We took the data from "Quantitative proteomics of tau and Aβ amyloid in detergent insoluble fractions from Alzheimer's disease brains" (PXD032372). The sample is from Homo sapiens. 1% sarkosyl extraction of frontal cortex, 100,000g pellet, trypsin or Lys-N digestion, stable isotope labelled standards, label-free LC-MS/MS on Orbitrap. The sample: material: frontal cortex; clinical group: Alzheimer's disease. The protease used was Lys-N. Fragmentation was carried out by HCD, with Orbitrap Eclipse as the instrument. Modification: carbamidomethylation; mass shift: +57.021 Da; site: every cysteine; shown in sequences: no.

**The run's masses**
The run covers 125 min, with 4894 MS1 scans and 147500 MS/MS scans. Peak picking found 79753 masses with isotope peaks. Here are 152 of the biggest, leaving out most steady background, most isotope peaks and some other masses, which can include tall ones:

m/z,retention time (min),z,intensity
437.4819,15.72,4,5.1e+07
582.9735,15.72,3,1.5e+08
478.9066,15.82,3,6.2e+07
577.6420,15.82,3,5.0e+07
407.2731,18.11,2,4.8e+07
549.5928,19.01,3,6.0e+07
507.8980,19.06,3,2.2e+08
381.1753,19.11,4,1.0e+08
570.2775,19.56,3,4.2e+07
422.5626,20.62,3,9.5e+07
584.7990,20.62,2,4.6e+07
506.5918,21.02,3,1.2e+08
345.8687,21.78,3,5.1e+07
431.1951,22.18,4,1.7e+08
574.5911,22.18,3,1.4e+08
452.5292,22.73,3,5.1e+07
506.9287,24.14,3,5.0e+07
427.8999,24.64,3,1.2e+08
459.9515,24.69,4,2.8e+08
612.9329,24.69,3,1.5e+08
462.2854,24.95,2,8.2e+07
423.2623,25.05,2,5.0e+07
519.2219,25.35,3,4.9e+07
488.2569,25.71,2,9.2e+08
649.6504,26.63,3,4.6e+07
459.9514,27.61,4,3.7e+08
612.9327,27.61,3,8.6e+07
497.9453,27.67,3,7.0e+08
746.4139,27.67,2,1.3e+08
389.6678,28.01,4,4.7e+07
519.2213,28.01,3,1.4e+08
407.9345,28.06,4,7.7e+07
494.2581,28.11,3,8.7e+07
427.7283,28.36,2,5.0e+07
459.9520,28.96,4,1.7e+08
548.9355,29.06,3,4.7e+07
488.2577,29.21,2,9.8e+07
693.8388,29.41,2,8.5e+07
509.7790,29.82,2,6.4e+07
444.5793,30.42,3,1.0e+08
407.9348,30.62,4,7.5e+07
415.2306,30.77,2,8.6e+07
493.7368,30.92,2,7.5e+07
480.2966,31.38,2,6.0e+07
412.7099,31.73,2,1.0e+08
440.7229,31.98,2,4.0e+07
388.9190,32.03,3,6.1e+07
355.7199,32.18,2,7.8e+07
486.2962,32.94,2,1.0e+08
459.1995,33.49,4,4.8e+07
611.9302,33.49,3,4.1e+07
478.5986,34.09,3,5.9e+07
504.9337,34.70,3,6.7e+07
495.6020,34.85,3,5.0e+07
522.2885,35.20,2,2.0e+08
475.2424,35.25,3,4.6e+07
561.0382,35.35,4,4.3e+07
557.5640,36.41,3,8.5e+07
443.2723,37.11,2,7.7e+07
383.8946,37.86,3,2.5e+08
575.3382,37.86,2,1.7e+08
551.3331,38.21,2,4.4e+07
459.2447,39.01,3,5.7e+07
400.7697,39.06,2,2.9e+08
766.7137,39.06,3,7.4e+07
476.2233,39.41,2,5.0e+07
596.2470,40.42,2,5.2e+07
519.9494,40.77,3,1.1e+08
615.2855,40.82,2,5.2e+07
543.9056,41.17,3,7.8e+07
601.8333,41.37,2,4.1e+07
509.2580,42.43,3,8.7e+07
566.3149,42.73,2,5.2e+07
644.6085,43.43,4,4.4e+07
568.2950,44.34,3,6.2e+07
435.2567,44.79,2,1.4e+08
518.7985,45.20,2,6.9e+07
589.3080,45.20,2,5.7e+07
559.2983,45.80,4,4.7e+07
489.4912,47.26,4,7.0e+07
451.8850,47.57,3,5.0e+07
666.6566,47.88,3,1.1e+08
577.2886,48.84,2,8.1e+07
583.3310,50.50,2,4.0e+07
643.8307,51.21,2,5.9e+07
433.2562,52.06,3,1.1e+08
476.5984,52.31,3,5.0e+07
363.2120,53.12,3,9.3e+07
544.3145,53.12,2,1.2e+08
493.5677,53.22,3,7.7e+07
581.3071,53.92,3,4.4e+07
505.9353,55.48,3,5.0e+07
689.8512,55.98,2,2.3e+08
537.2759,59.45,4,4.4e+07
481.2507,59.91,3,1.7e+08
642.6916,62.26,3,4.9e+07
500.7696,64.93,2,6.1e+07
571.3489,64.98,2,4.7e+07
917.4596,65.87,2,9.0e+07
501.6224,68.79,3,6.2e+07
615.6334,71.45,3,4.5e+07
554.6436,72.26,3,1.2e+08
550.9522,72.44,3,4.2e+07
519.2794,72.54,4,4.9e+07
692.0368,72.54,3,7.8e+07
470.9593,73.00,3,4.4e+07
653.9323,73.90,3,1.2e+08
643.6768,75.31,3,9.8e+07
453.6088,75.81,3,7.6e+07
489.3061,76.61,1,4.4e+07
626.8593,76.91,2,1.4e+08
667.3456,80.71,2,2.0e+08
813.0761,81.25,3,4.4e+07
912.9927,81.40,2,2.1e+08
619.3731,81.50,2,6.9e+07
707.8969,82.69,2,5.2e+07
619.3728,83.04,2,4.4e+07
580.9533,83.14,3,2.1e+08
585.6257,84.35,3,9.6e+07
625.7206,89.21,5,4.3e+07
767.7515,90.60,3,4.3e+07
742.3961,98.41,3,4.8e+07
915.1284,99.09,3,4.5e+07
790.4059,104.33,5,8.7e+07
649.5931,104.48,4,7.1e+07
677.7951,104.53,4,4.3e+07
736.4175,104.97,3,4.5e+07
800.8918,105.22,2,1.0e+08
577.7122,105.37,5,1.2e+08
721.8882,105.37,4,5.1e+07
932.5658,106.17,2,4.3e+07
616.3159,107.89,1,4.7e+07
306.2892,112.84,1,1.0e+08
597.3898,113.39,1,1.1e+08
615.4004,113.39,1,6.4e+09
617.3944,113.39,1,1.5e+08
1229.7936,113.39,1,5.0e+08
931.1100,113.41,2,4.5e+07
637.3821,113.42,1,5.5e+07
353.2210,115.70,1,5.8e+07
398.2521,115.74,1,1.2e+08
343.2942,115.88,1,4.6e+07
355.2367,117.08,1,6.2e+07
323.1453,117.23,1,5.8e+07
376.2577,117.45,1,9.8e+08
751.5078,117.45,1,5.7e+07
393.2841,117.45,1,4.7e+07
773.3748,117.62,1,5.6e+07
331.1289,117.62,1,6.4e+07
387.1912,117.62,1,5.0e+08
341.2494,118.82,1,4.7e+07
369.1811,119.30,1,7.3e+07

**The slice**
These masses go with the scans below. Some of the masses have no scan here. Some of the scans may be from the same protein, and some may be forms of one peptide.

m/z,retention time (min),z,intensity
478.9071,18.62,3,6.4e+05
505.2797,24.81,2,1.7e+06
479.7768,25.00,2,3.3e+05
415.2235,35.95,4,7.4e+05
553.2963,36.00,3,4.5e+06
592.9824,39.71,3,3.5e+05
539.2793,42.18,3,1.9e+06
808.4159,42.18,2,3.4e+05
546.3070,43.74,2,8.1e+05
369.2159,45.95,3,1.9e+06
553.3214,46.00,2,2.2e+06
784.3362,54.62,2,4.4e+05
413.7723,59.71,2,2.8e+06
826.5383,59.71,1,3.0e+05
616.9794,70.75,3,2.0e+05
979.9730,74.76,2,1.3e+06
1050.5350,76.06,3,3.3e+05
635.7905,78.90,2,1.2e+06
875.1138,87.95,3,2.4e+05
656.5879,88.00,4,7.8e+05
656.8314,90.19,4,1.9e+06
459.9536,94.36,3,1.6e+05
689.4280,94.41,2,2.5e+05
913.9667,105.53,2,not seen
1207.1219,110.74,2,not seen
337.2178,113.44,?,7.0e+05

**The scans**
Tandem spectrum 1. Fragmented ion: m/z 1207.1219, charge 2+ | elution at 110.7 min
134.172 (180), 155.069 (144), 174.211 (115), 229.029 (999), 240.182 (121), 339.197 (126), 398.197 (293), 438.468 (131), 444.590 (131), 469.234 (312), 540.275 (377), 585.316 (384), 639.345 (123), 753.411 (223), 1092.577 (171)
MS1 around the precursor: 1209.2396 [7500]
What it could be:
#1 [+42.0106]-AAAAAAAVGGQQPSQPELPAPGLALD (high)
What each peak is: 585.316 [y6] | 753.411 [y8] | 1092.577 [y11] | 398.197 [b5] | 469.234 [b6] | 540.275 [b7] | 639.345 [b8] | 339.197 [int. APGL]

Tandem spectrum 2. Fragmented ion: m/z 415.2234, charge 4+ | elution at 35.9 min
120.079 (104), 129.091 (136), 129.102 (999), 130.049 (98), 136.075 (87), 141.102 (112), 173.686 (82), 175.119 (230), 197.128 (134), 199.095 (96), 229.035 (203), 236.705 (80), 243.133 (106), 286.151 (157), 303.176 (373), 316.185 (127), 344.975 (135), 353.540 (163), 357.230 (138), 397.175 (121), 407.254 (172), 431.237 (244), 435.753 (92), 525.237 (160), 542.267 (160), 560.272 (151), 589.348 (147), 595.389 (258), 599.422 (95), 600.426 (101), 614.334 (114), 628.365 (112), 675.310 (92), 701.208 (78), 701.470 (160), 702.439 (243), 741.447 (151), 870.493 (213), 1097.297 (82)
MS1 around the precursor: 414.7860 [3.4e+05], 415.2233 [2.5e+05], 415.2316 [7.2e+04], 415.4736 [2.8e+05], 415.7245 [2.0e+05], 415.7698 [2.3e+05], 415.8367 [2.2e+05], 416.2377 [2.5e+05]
What it could be:
#1 KKLEELELDEQQR (very high)
What each peak is: 175.119 [y1] | 303.176 [y2] | 431.237 [y3] | 560.272 [y4] | 675.310 [y5] | 129.102 [b2++] | 628.365 [b5] | 741.447 [b6] | 870.493 [b7] | 435.753 [b7++] | 614.334 [b10++] | 286.151 [y2-NH3] | 542.267 [y4-H2O] | 243.133 [int. LE]

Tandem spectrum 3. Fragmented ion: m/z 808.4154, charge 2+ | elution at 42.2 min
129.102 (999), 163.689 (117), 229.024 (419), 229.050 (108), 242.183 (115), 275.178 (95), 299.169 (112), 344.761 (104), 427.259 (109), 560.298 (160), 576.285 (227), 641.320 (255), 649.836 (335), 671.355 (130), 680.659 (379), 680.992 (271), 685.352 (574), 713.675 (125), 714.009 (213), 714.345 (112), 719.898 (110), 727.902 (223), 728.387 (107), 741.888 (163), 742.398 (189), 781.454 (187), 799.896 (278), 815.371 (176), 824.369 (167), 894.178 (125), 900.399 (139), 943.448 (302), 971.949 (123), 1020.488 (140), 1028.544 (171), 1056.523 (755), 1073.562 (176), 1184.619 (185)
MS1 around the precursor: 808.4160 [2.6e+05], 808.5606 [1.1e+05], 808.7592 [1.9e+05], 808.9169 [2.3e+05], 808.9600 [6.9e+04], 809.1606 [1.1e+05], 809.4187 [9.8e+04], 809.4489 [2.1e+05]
What it could be:
#1 KLGGSQEDQIKNAID (very high)
What each peak is: 560.298 [y5] | 242.183 [b2] | 815.371 [b8] | 943.448 [b9] | 1056.523 [b10] | 1184.619 [b11] | 649.836 [b12++] | 685.352 [b13++] | 741.888 [b14++] | 641.320 [b12-NH3++] | 799.896 [precursor-NH3++] | 299.169 [int. NAI]

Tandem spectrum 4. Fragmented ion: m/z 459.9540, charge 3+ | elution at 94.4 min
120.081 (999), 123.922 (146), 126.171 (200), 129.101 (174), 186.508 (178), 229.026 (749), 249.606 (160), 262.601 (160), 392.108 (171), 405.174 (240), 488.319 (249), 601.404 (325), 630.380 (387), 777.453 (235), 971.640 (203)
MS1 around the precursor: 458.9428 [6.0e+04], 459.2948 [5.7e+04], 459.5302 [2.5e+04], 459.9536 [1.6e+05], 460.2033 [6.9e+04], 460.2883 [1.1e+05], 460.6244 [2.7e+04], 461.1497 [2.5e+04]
What it could be:
#1 KLFVLFGAEILK (high)
What each peak is: 630.380 [y6] | 777.453 [y7] | 488.319 [b4] | 601.404 [b5] | 129.101 [y1-H2O] | 405.174 [int. FGAE] | 120.081 [F immonium]

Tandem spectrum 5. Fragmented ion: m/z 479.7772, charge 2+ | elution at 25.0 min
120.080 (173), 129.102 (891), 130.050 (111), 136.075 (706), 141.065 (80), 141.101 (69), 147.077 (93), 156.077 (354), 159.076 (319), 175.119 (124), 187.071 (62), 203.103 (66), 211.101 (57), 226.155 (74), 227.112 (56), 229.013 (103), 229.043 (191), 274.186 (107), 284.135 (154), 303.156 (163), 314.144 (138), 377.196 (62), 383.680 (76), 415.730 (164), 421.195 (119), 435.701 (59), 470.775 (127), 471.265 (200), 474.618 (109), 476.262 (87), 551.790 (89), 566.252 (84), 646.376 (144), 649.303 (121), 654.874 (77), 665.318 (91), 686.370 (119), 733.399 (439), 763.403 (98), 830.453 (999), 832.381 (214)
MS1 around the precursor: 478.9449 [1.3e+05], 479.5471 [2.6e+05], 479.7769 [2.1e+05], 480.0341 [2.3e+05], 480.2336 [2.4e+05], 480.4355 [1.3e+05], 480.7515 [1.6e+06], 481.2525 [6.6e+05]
What it could be:
#1 KPSGLVMAR (very high)
What each peak is: 175.119 [y1] | 377.196 [y3] | 476.262 [y4] | 646.376 [y6] | 733.399 [y7] | 830.453 [y8] | 415.730 [y8++] | 226.155 [b2] | 470.775 [precursor-H2O++] | 471.265 [precursor-NH3++]

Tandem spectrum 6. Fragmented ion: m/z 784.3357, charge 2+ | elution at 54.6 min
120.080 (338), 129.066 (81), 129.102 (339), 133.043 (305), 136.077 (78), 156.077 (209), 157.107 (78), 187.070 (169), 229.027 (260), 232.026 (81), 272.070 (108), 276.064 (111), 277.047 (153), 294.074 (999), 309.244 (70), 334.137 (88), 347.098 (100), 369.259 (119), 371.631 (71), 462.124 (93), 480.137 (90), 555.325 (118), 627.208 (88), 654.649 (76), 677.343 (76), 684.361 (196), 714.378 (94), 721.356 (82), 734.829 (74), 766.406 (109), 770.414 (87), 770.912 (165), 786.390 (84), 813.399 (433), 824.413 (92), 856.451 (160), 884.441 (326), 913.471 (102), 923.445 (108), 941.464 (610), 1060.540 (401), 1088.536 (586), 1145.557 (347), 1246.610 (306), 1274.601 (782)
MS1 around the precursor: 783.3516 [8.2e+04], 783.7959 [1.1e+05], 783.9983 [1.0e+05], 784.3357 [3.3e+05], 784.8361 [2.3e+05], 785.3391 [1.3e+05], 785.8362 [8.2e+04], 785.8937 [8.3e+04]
What it could be:
#1 RLVGEEEAGFGECD (very high)
What each peak is: 294.074 [y2] | 480.137 [y4] | 627.208 [y5] | 369.259 [b3] | 555.325 [b5] | 684.361 [b6] | 813.399 [b7] | 884.441 [b8] | 941.464 [b9] | 1088.536 [b10] | 1145.557 [b11] | 1274.601 [b12] | 276.064 [y2-H2O] | 462.124 [y4-H2O] | 923.445 [b9-H2O] | 856.451 [a8] | 913.471 [a9] | 1060.540 [a10] | 129.066 [int. AG] | 187.070 [int. GE] | 334.137 [int. FGE] | 347.098 [int. GEC] | 120.080 [F immonium] | 133.043 [C(cam) immonium]

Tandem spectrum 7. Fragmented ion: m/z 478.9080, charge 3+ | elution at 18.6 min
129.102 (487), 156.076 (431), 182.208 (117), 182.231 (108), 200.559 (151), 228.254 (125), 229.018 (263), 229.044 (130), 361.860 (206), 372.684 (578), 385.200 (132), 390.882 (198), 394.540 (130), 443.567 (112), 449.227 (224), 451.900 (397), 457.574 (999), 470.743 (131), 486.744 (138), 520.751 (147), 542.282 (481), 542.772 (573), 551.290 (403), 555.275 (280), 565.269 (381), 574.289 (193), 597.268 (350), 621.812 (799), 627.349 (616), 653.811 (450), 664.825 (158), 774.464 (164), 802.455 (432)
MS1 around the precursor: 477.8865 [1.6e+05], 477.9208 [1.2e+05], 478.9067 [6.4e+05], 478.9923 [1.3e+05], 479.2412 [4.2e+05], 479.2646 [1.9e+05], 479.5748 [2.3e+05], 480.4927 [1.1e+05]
What it could be: no reliable match

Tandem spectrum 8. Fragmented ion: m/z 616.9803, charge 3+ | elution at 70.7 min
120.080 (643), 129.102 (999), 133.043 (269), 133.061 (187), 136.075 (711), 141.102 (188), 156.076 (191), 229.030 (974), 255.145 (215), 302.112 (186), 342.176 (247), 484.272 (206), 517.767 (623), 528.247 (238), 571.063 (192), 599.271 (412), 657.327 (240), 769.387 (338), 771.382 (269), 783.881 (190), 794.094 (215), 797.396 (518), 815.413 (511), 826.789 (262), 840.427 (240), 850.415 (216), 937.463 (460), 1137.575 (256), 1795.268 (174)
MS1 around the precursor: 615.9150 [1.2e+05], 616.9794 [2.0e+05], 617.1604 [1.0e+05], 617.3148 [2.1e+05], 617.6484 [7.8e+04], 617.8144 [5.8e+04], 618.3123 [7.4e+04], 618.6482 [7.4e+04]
What it could be:
#1 KFFYAGTPPAGLAADSHV (very high)
What each peak is: 255.145 [y2] | 342.176 [y3] | 528.247 [y5] | 599.271 [y6] | 769.387 [y8] | 840.427 [y9] | 937.463 [y10] | 517.767 [y11++] | 657.327 [b5] | 815.413 [b7] | 1137.575 [b11] | 797.396 [b7-H2O] | 120.080 [F immonium] | 136.075 [Y immonium]

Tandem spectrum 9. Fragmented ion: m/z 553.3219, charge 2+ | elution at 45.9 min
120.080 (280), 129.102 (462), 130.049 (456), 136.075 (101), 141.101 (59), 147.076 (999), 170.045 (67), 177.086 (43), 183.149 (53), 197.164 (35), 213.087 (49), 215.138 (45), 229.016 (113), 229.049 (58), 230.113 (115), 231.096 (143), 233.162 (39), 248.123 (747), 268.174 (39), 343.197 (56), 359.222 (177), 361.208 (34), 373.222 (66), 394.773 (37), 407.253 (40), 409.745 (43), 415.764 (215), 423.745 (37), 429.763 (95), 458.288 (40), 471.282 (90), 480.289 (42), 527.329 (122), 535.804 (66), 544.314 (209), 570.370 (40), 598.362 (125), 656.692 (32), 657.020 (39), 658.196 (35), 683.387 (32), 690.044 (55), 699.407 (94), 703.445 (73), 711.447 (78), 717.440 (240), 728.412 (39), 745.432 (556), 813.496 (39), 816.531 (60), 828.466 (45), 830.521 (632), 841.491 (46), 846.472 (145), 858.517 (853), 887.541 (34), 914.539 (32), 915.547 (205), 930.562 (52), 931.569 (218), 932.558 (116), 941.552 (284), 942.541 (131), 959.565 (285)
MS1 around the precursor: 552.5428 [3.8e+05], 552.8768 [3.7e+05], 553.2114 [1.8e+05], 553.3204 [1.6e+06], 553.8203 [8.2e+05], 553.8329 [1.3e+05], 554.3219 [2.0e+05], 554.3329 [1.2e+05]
What it could be:
#1 KRLEAFLTQ (very high)
What each peak is: 147.076 [y1] | 248.123 [y2] | 361.208 [y3] | 527.329 [b4] | 598.362 [b5] | 745.432 [b6] | 373.222 [b6++] | 858.517 [b7] | 429.763 [b7++] | 959.565 [b8] | 480.289 [b8++] | 130.049 [y1-NH3] | 230.113 [y2-H2O] | 231.096 [y2-NH3] | 343.197 [y3-H2O] | 268.174 [b2-NH3] | 728.412 [b6-NH3] | 841.491 [b7-NH3] | 941.552 [b8-H2O] | 942.541 [b8-NH3] | 471.282 [b8-H2O++] | 570.370 [a5] | 717.440 [a6] | 830.521 [a7] | 931.569 [a8] | 544.314 [precursor-H2O++] | 215.138 [int. LT] | 120.080 [F immonium]

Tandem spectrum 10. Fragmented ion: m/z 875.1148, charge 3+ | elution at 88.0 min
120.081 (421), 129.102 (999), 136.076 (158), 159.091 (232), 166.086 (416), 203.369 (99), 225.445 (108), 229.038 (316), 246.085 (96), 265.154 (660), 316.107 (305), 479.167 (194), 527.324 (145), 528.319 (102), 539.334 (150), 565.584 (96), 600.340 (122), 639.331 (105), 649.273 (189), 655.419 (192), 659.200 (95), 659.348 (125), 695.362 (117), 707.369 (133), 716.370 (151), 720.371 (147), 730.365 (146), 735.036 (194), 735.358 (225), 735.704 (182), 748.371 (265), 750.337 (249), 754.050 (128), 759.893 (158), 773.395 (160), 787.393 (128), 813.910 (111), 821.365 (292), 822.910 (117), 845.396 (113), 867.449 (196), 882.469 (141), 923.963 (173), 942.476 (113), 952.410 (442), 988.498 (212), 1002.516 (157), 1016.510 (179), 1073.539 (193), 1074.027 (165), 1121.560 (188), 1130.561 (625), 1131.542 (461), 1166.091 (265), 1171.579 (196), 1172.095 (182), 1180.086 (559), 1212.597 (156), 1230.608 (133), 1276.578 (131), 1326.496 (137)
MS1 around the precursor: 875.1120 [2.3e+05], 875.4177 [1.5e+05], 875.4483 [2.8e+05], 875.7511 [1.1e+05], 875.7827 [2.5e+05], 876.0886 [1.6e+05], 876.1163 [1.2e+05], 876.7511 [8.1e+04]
What it could be:
#1 KVGELKDDDFEKISELGAGNGGVVF (high)
What each peak is: 166.086 [y1] | 265.154 [y2] | 720.371 [y8] | 527.324 [b5] | 655.419 [b6] | 867.449 [b15++] | 923.963 [b16++] | 1016.510 [b19++] | 1073.539 [b20++] | 1130.561 [b22++] | 1180.086 [b23++] | 730.365 [y15-NH3++] | 1121.560 [b22-H2O++] | 1171.579 [b23-NH3++] | 120.081 [F immonium]

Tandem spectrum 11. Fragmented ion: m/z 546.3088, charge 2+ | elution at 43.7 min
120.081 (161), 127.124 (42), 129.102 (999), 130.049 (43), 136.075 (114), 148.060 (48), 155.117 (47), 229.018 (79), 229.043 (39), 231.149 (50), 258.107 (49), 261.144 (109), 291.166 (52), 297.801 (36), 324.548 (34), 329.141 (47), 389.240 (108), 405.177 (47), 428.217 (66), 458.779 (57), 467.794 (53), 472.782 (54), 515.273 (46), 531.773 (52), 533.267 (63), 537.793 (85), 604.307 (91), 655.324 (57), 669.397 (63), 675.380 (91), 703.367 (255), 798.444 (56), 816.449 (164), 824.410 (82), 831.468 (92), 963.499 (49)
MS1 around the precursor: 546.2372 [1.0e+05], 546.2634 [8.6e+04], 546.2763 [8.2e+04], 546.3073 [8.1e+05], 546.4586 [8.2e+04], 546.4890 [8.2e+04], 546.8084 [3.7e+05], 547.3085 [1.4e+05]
What it could be:
#1 KFAADAVKLE (very high)
What each peak is: 148.060 [y1] | 261.144 [y2] | 389.240 [y3] | 816.449 [y8] | 963.499 [y9] | 533.267 [b5] | 604.307 [b6] | 703.367 [b7] | 831.468 [b8] | 472.782 [b9++] | 130.049 [y1-H2O] | 798.444 [y8-H2O] | 675.380 [a7] | 537.793 [precursor-NH3++] | 258.107 [int. AAD] | 405.177 [int. FAAD] | 120.081 [F immonium]

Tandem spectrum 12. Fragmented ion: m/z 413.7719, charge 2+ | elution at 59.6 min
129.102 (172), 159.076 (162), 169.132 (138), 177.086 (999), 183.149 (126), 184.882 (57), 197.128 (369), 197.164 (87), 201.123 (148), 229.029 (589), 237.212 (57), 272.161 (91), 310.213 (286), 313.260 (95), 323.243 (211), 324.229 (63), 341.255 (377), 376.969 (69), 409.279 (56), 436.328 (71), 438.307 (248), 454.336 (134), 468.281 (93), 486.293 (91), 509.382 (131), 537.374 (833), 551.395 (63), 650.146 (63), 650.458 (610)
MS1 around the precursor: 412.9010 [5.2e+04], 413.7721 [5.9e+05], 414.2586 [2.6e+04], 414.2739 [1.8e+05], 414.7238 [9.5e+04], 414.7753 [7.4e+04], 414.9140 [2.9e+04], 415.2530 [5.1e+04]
What it could be:
#1 KLVPVLSA (very high)
What each peak is: 177.086 [y2] | 486.293 [y5] | 341.255 [b3] | 438.307 [b4] | 537.374 [b5] | 650.458 [b6] | 159.076 [y2-H2O] | 272.161 [y3-H2O] | 468.281 [y5-H2O] | 323.243 [b3-H2O] | 324.229 [b3-NH3] | 313.260 [a3] | 509.382 [a5] | 169.132 [int. VP-CO] | 197.128 [int. VP] | 201.123 [int. LS] | 310.213 [int. LVP] | 409.279 [int. LVPV]

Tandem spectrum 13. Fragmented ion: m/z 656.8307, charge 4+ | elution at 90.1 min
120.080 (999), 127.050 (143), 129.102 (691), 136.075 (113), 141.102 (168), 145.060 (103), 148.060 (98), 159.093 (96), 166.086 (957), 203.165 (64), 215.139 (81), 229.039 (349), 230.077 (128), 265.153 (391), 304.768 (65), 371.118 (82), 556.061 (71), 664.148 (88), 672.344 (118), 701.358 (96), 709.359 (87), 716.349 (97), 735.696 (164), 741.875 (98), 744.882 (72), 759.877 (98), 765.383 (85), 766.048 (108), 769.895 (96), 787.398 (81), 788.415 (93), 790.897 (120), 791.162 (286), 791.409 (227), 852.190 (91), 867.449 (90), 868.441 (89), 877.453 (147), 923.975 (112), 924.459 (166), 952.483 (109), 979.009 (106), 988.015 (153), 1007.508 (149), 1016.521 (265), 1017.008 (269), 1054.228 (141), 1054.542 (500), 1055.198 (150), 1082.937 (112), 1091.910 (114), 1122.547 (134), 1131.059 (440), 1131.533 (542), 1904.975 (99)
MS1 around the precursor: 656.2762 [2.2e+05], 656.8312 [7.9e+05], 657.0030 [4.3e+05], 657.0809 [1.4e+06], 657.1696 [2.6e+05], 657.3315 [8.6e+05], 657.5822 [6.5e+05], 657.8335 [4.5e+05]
Against scan 10, the neutral mass is about 0.97 Da heavier. The peaks in common include that scan's b15++, b16++, b19++, y1 and y2. Moved by the same mass, divided by the ion's charge: that scan's b22++ to 1131.059.
What it could be:
#1 KVGELKDDDFEKISELGAGN[+0.9840]GGVVF (moderate)
What each peak is: 166.086 [y1] | 265.153 [y2] | 867.449 [b15++] | 923.975 [b16++] | 952.483 [b17++] | 988.015 [b18++] | 1016.521 [b19++] | 716.349 [b20+++] | 1131.059 [b22++] | 787.398 [b23+++] | 868.441 [b8-NH3] | 979.009 [b18-H2O++] | 1007.508 [b19-H2O++] | 1122.547 [b22-NH3++] | 230.077 [int. GN[+0.9840]G] | 120.080 [F immonium]

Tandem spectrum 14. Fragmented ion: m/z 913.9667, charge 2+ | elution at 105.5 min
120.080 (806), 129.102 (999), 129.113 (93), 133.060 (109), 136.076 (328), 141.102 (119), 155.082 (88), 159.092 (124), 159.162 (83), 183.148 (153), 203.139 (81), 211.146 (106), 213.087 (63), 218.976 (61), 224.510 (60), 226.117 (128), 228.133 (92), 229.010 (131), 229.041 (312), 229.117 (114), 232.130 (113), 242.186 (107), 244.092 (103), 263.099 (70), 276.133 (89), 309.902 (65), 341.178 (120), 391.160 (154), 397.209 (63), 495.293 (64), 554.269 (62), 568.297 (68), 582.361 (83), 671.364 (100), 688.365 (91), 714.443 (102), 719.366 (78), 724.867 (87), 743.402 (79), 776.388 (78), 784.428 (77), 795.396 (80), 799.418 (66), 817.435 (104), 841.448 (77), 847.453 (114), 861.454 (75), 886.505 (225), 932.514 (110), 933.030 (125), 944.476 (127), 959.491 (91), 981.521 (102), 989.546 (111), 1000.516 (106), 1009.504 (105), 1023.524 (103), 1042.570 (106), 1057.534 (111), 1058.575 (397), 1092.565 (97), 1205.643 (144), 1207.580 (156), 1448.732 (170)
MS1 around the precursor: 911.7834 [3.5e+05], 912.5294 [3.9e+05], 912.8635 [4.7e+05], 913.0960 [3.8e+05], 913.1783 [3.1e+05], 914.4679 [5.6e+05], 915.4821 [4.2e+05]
What it could be:
#1 KLPSGVFSLEFQDFVN (high)
What each peak is: 133.060 [y1] | 232.130 [y2] | 242.186 [b2] | 582.361 [b6] | 1058.575 [b10] | 1205.643 [b11] | 1448.732 [b13] | 724.867 [b13++] | 799.418 [b8-NH3] | 341.178 [int. PSGV] | 391.160 [int. FQD] | 120.080 [F immonium]

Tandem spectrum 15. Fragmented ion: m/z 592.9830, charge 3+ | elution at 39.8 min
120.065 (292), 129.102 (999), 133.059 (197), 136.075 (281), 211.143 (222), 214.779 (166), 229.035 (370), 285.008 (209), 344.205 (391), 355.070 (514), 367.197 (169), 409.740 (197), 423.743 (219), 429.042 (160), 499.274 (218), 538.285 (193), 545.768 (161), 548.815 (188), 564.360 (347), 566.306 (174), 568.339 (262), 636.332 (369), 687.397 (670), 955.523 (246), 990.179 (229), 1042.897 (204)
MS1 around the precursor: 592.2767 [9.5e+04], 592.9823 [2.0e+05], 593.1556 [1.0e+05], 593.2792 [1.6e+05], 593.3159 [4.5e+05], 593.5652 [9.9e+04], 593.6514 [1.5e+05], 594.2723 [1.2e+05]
What it could be:
#1 KKSYEPLEDPGVKSVT (high)
What each peak is: 120.065 [y1] | 687.397 [y7] | 344.205 [y7++] | 129.102 [b2++] | 636.332 [b5] | 367.197 [b6++] | 423.743 [b7++] | 545.768 [b9++] | 211.143 [int. PL] | 568.339 [int. PGVKSV] | 136.075 [Y immonium]

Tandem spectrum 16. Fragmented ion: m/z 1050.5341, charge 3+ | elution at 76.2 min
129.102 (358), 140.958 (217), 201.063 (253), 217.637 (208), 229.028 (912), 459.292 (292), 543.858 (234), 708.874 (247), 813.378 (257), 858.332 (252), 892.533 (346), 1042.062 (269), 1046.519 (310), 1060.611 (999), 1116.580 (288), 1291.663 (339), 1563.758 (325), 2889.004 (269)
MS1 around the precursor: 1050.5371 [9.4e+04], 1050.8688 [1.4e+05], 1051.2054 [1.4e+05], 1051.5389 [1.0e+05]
What it could be:
#1 KPTPIQLNPAPDGSAVN[+0.9840]GTSSAETNLEALQK (low)
#2 KPTPIQLNPAPDGSAVNGTSSAETN[+0.9840]LEALQK (very low)
The site of the modification is ambiguous.
What each peak is under the best match: 459.292 [y4] | 1116.580 [y10] | 1563.758 [y15] | 892.533 [b8] | 1060.611 [b10] | 708.874 [b14++] | 129.102 [y1-H2O]

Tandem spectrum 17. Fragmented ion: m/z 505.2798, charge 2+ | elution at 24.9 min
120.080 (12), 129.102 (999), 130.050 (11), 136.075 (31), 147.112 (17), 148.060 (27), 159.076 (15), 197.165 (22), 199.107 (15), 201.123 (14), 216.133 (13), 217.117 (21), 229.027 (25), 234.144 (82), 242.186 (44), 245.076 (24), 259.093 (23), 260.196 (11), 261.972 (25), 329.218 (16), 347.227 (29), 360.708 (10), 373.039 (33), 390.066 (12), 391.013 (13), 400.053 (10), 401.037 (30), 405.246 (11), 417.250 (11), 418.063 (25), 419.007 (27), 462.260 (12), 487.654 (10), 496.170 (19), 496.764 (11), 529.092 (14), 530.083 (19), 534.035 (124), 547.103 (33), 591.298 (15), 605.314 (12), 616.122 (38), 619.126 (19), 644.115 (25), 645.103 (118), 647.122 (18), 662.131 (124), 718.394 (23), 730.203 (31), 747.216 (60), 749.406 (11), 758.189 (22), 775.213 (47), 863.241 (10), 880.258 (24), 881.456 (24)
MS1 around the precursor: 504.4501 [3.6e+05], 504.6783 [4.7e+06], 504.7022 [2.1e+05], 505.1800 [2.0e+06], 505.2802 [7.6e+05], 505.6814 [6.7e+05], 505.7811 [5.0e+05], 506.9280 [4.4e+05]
What it could be:
#1 KYIKSIEE (high)
What each peak is: 148.060 [y1] | 605.314 [y5] | 718.394 [y6] | 881.456 [y7] | 405.246 [b3] | 130.050 [y1-H2O] | 259.093 [y2-H2O] | 496.764 [precursor-NH3++] | 136.075 [Y immonium]

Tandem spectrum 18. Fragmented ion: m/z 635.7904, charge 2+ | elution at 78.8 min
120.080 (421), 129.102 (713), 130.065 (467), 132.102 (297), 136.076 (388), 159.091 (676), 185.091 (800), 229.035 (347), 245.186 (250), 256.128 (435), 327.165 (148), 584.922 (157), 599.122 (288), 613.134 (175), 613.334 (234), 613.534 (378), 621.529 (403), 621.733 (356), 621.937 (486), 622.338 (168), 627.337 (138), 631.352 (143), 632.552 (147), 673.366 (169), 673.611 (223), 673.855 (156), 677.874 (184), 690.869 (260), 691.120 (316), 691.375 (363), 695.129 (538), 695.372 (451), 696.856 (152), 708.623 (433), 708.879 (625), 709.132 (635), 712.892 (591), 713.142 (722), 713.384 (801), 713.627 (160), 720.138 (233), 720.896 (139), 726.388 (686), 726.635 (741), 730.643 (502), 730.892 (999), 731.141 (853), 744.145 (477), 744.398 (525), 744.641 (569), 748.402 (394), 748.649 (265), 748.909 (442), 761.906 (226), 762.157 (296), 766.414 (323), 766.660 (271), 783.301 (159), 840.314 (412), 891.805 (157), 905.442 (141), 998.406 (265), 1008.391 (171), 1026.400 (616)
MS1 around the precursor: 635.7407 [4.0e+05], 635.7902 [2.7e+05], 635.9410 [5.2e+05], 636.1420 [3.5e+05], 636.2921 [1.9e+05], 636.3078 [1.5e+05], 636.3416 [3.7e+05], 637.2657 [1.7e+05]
What it could be:
#1 KSCYEDGWLI (high)
What each peak is: 132.102 [y1] | 245.186 [y2] | 783.301 [b6] | 840.314 [b7] | 1026.400 [b8] | 1008.391 [b8-H2O] | 998.406 [a8] | 136.076 [Y immonium] | 159.091 [W immonium]

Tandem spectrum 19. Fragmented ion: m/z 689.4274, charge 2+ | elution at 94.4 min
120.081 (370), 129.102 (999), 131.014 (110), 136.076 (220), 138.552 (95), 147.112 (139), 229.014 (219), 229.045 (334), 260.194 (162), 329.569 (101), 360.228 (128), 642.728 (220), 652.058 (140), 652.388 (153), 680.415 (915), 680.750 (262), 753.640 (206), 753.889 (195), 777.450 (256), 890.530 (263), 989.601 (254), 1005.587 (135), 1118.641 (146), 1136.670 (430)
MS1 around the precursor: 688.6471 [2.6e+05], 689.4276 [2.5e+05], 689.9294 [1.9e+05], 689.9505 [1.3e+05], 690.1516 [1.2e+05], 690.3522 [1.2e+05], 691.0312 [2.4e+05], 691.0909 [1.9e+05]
What it could be:
#1 KLFVLFGAEILK (very high)
What each peak is: 147.112 [y1] | 260.194 [y2] | 777.450 [y7] | 890.530 [y8] | 989.601 [y9] | 1136.670 [y10] | 1005.587 [b9] | 1118.641 [b10] | 129.102 [y1-H2O] | 680.415 [precursor-H2O++] | 360.228 [int. LFV] | 120.081 [F immonium]

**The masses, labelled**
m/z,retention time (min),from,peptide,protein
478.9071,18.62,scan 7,unknown,-
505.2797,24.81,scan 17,KYIKSIEE,GCSH
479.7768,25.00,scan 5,KPSGLVMAR,MAP2K1
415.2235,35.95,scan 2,KKLEELELDEQQR,MAP2K1
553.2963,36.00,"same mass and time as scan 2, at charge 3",KKLEELELDEQQR,MAP2K1
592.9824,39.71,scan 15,KKSYEPLEDPGVKSVT,TALDO1
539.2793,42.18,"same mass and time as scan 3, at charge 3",KLGGSQEDQIKNAID,TALDO1
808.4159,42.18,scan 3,KLGGSQEDQIKNAID,TALDO1
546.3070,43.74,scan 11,KFAADAVKLE,TALDO1
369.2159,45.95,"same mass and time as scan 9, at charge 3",KRLEAFLTQ,MAP2K1 (or a close relative)
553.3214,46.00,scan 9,KRLEAFLTQ,MAP2K1 (or a close relative)
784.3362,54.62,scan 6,RLVGEEEAGFGECD,ENDOD1
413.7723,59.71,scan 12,KLVPVLSA,TALDO1
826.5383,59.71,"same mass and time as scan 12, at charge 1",KLVPVLSA,TALDO1
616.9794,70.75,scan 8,KFFYAGTPPAGLAADSHV,ENDOD1
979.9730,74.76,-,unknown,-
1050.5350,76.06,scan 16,KPTPIQLNPAPDGSAVN[+0.9840]GTSSAETNLEALQK (uncertain),"MAP2K1, if the peptide is right"
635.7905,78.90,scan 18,KSCYEDGWLI,GCSH
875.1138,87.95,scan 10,KVGELKDDDFEKISELGAGNGGVVF,MAP2K1
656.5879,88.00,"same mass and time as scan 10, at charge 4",KVGELKDDDFEKISELGAGNGGVVF,MAP2K1
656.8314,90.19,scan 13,KVGELKDDDFEKISELGAGN[+0.9840]GGVVF (uncertain),"MAP2K1, if the peptide is right"
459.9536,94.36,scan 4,KLFVLFGAEILK,TALDO1
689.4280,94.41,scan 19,KLFVLFGAEILK,TALDO1
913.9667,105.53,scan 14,KLPSGVFSLEFQDFVN,MAP2K1
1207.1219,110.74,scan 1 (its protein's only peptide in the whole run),[+42.0106]-AAAAAAAVGGQQPSQPELPAPGLALD,UBR3 (rests on one peptide)
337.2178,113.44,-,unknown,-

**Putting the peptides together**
- Scans 2, 5, 9, 10 and 14: 5 peptides of Dual specificity mitogen-activated protein kinase kinase 1 (MAP2K1, Q02750). These scans cover residues 35-56, 59-83, 88-96 and 324-339 of its 393 residues. 1 of the peptides could also come from a close relative. Scans 13 and 16 may belong here too.
- Scans 3, 4, 11, 12, 15 and 19: 5 peptides of Transaldolase (TALDO1, P37837). These scans cover residues 71-97, 203-218, 269-276 and 314-323 of its 337 residues.
- Scans 6 and 8: 2 peptides of Endonuclease domain-containing 1 protein (ENDOD1, O94919). These scans cover residues 22-53 of its 500 residues.
- Scans 17 and 18: 2 peptides of Glycine cleavage system H protein, mitochondrial (GCSH, P23434). These scans cover residues 136-145 and 166-173 of its 173 residues.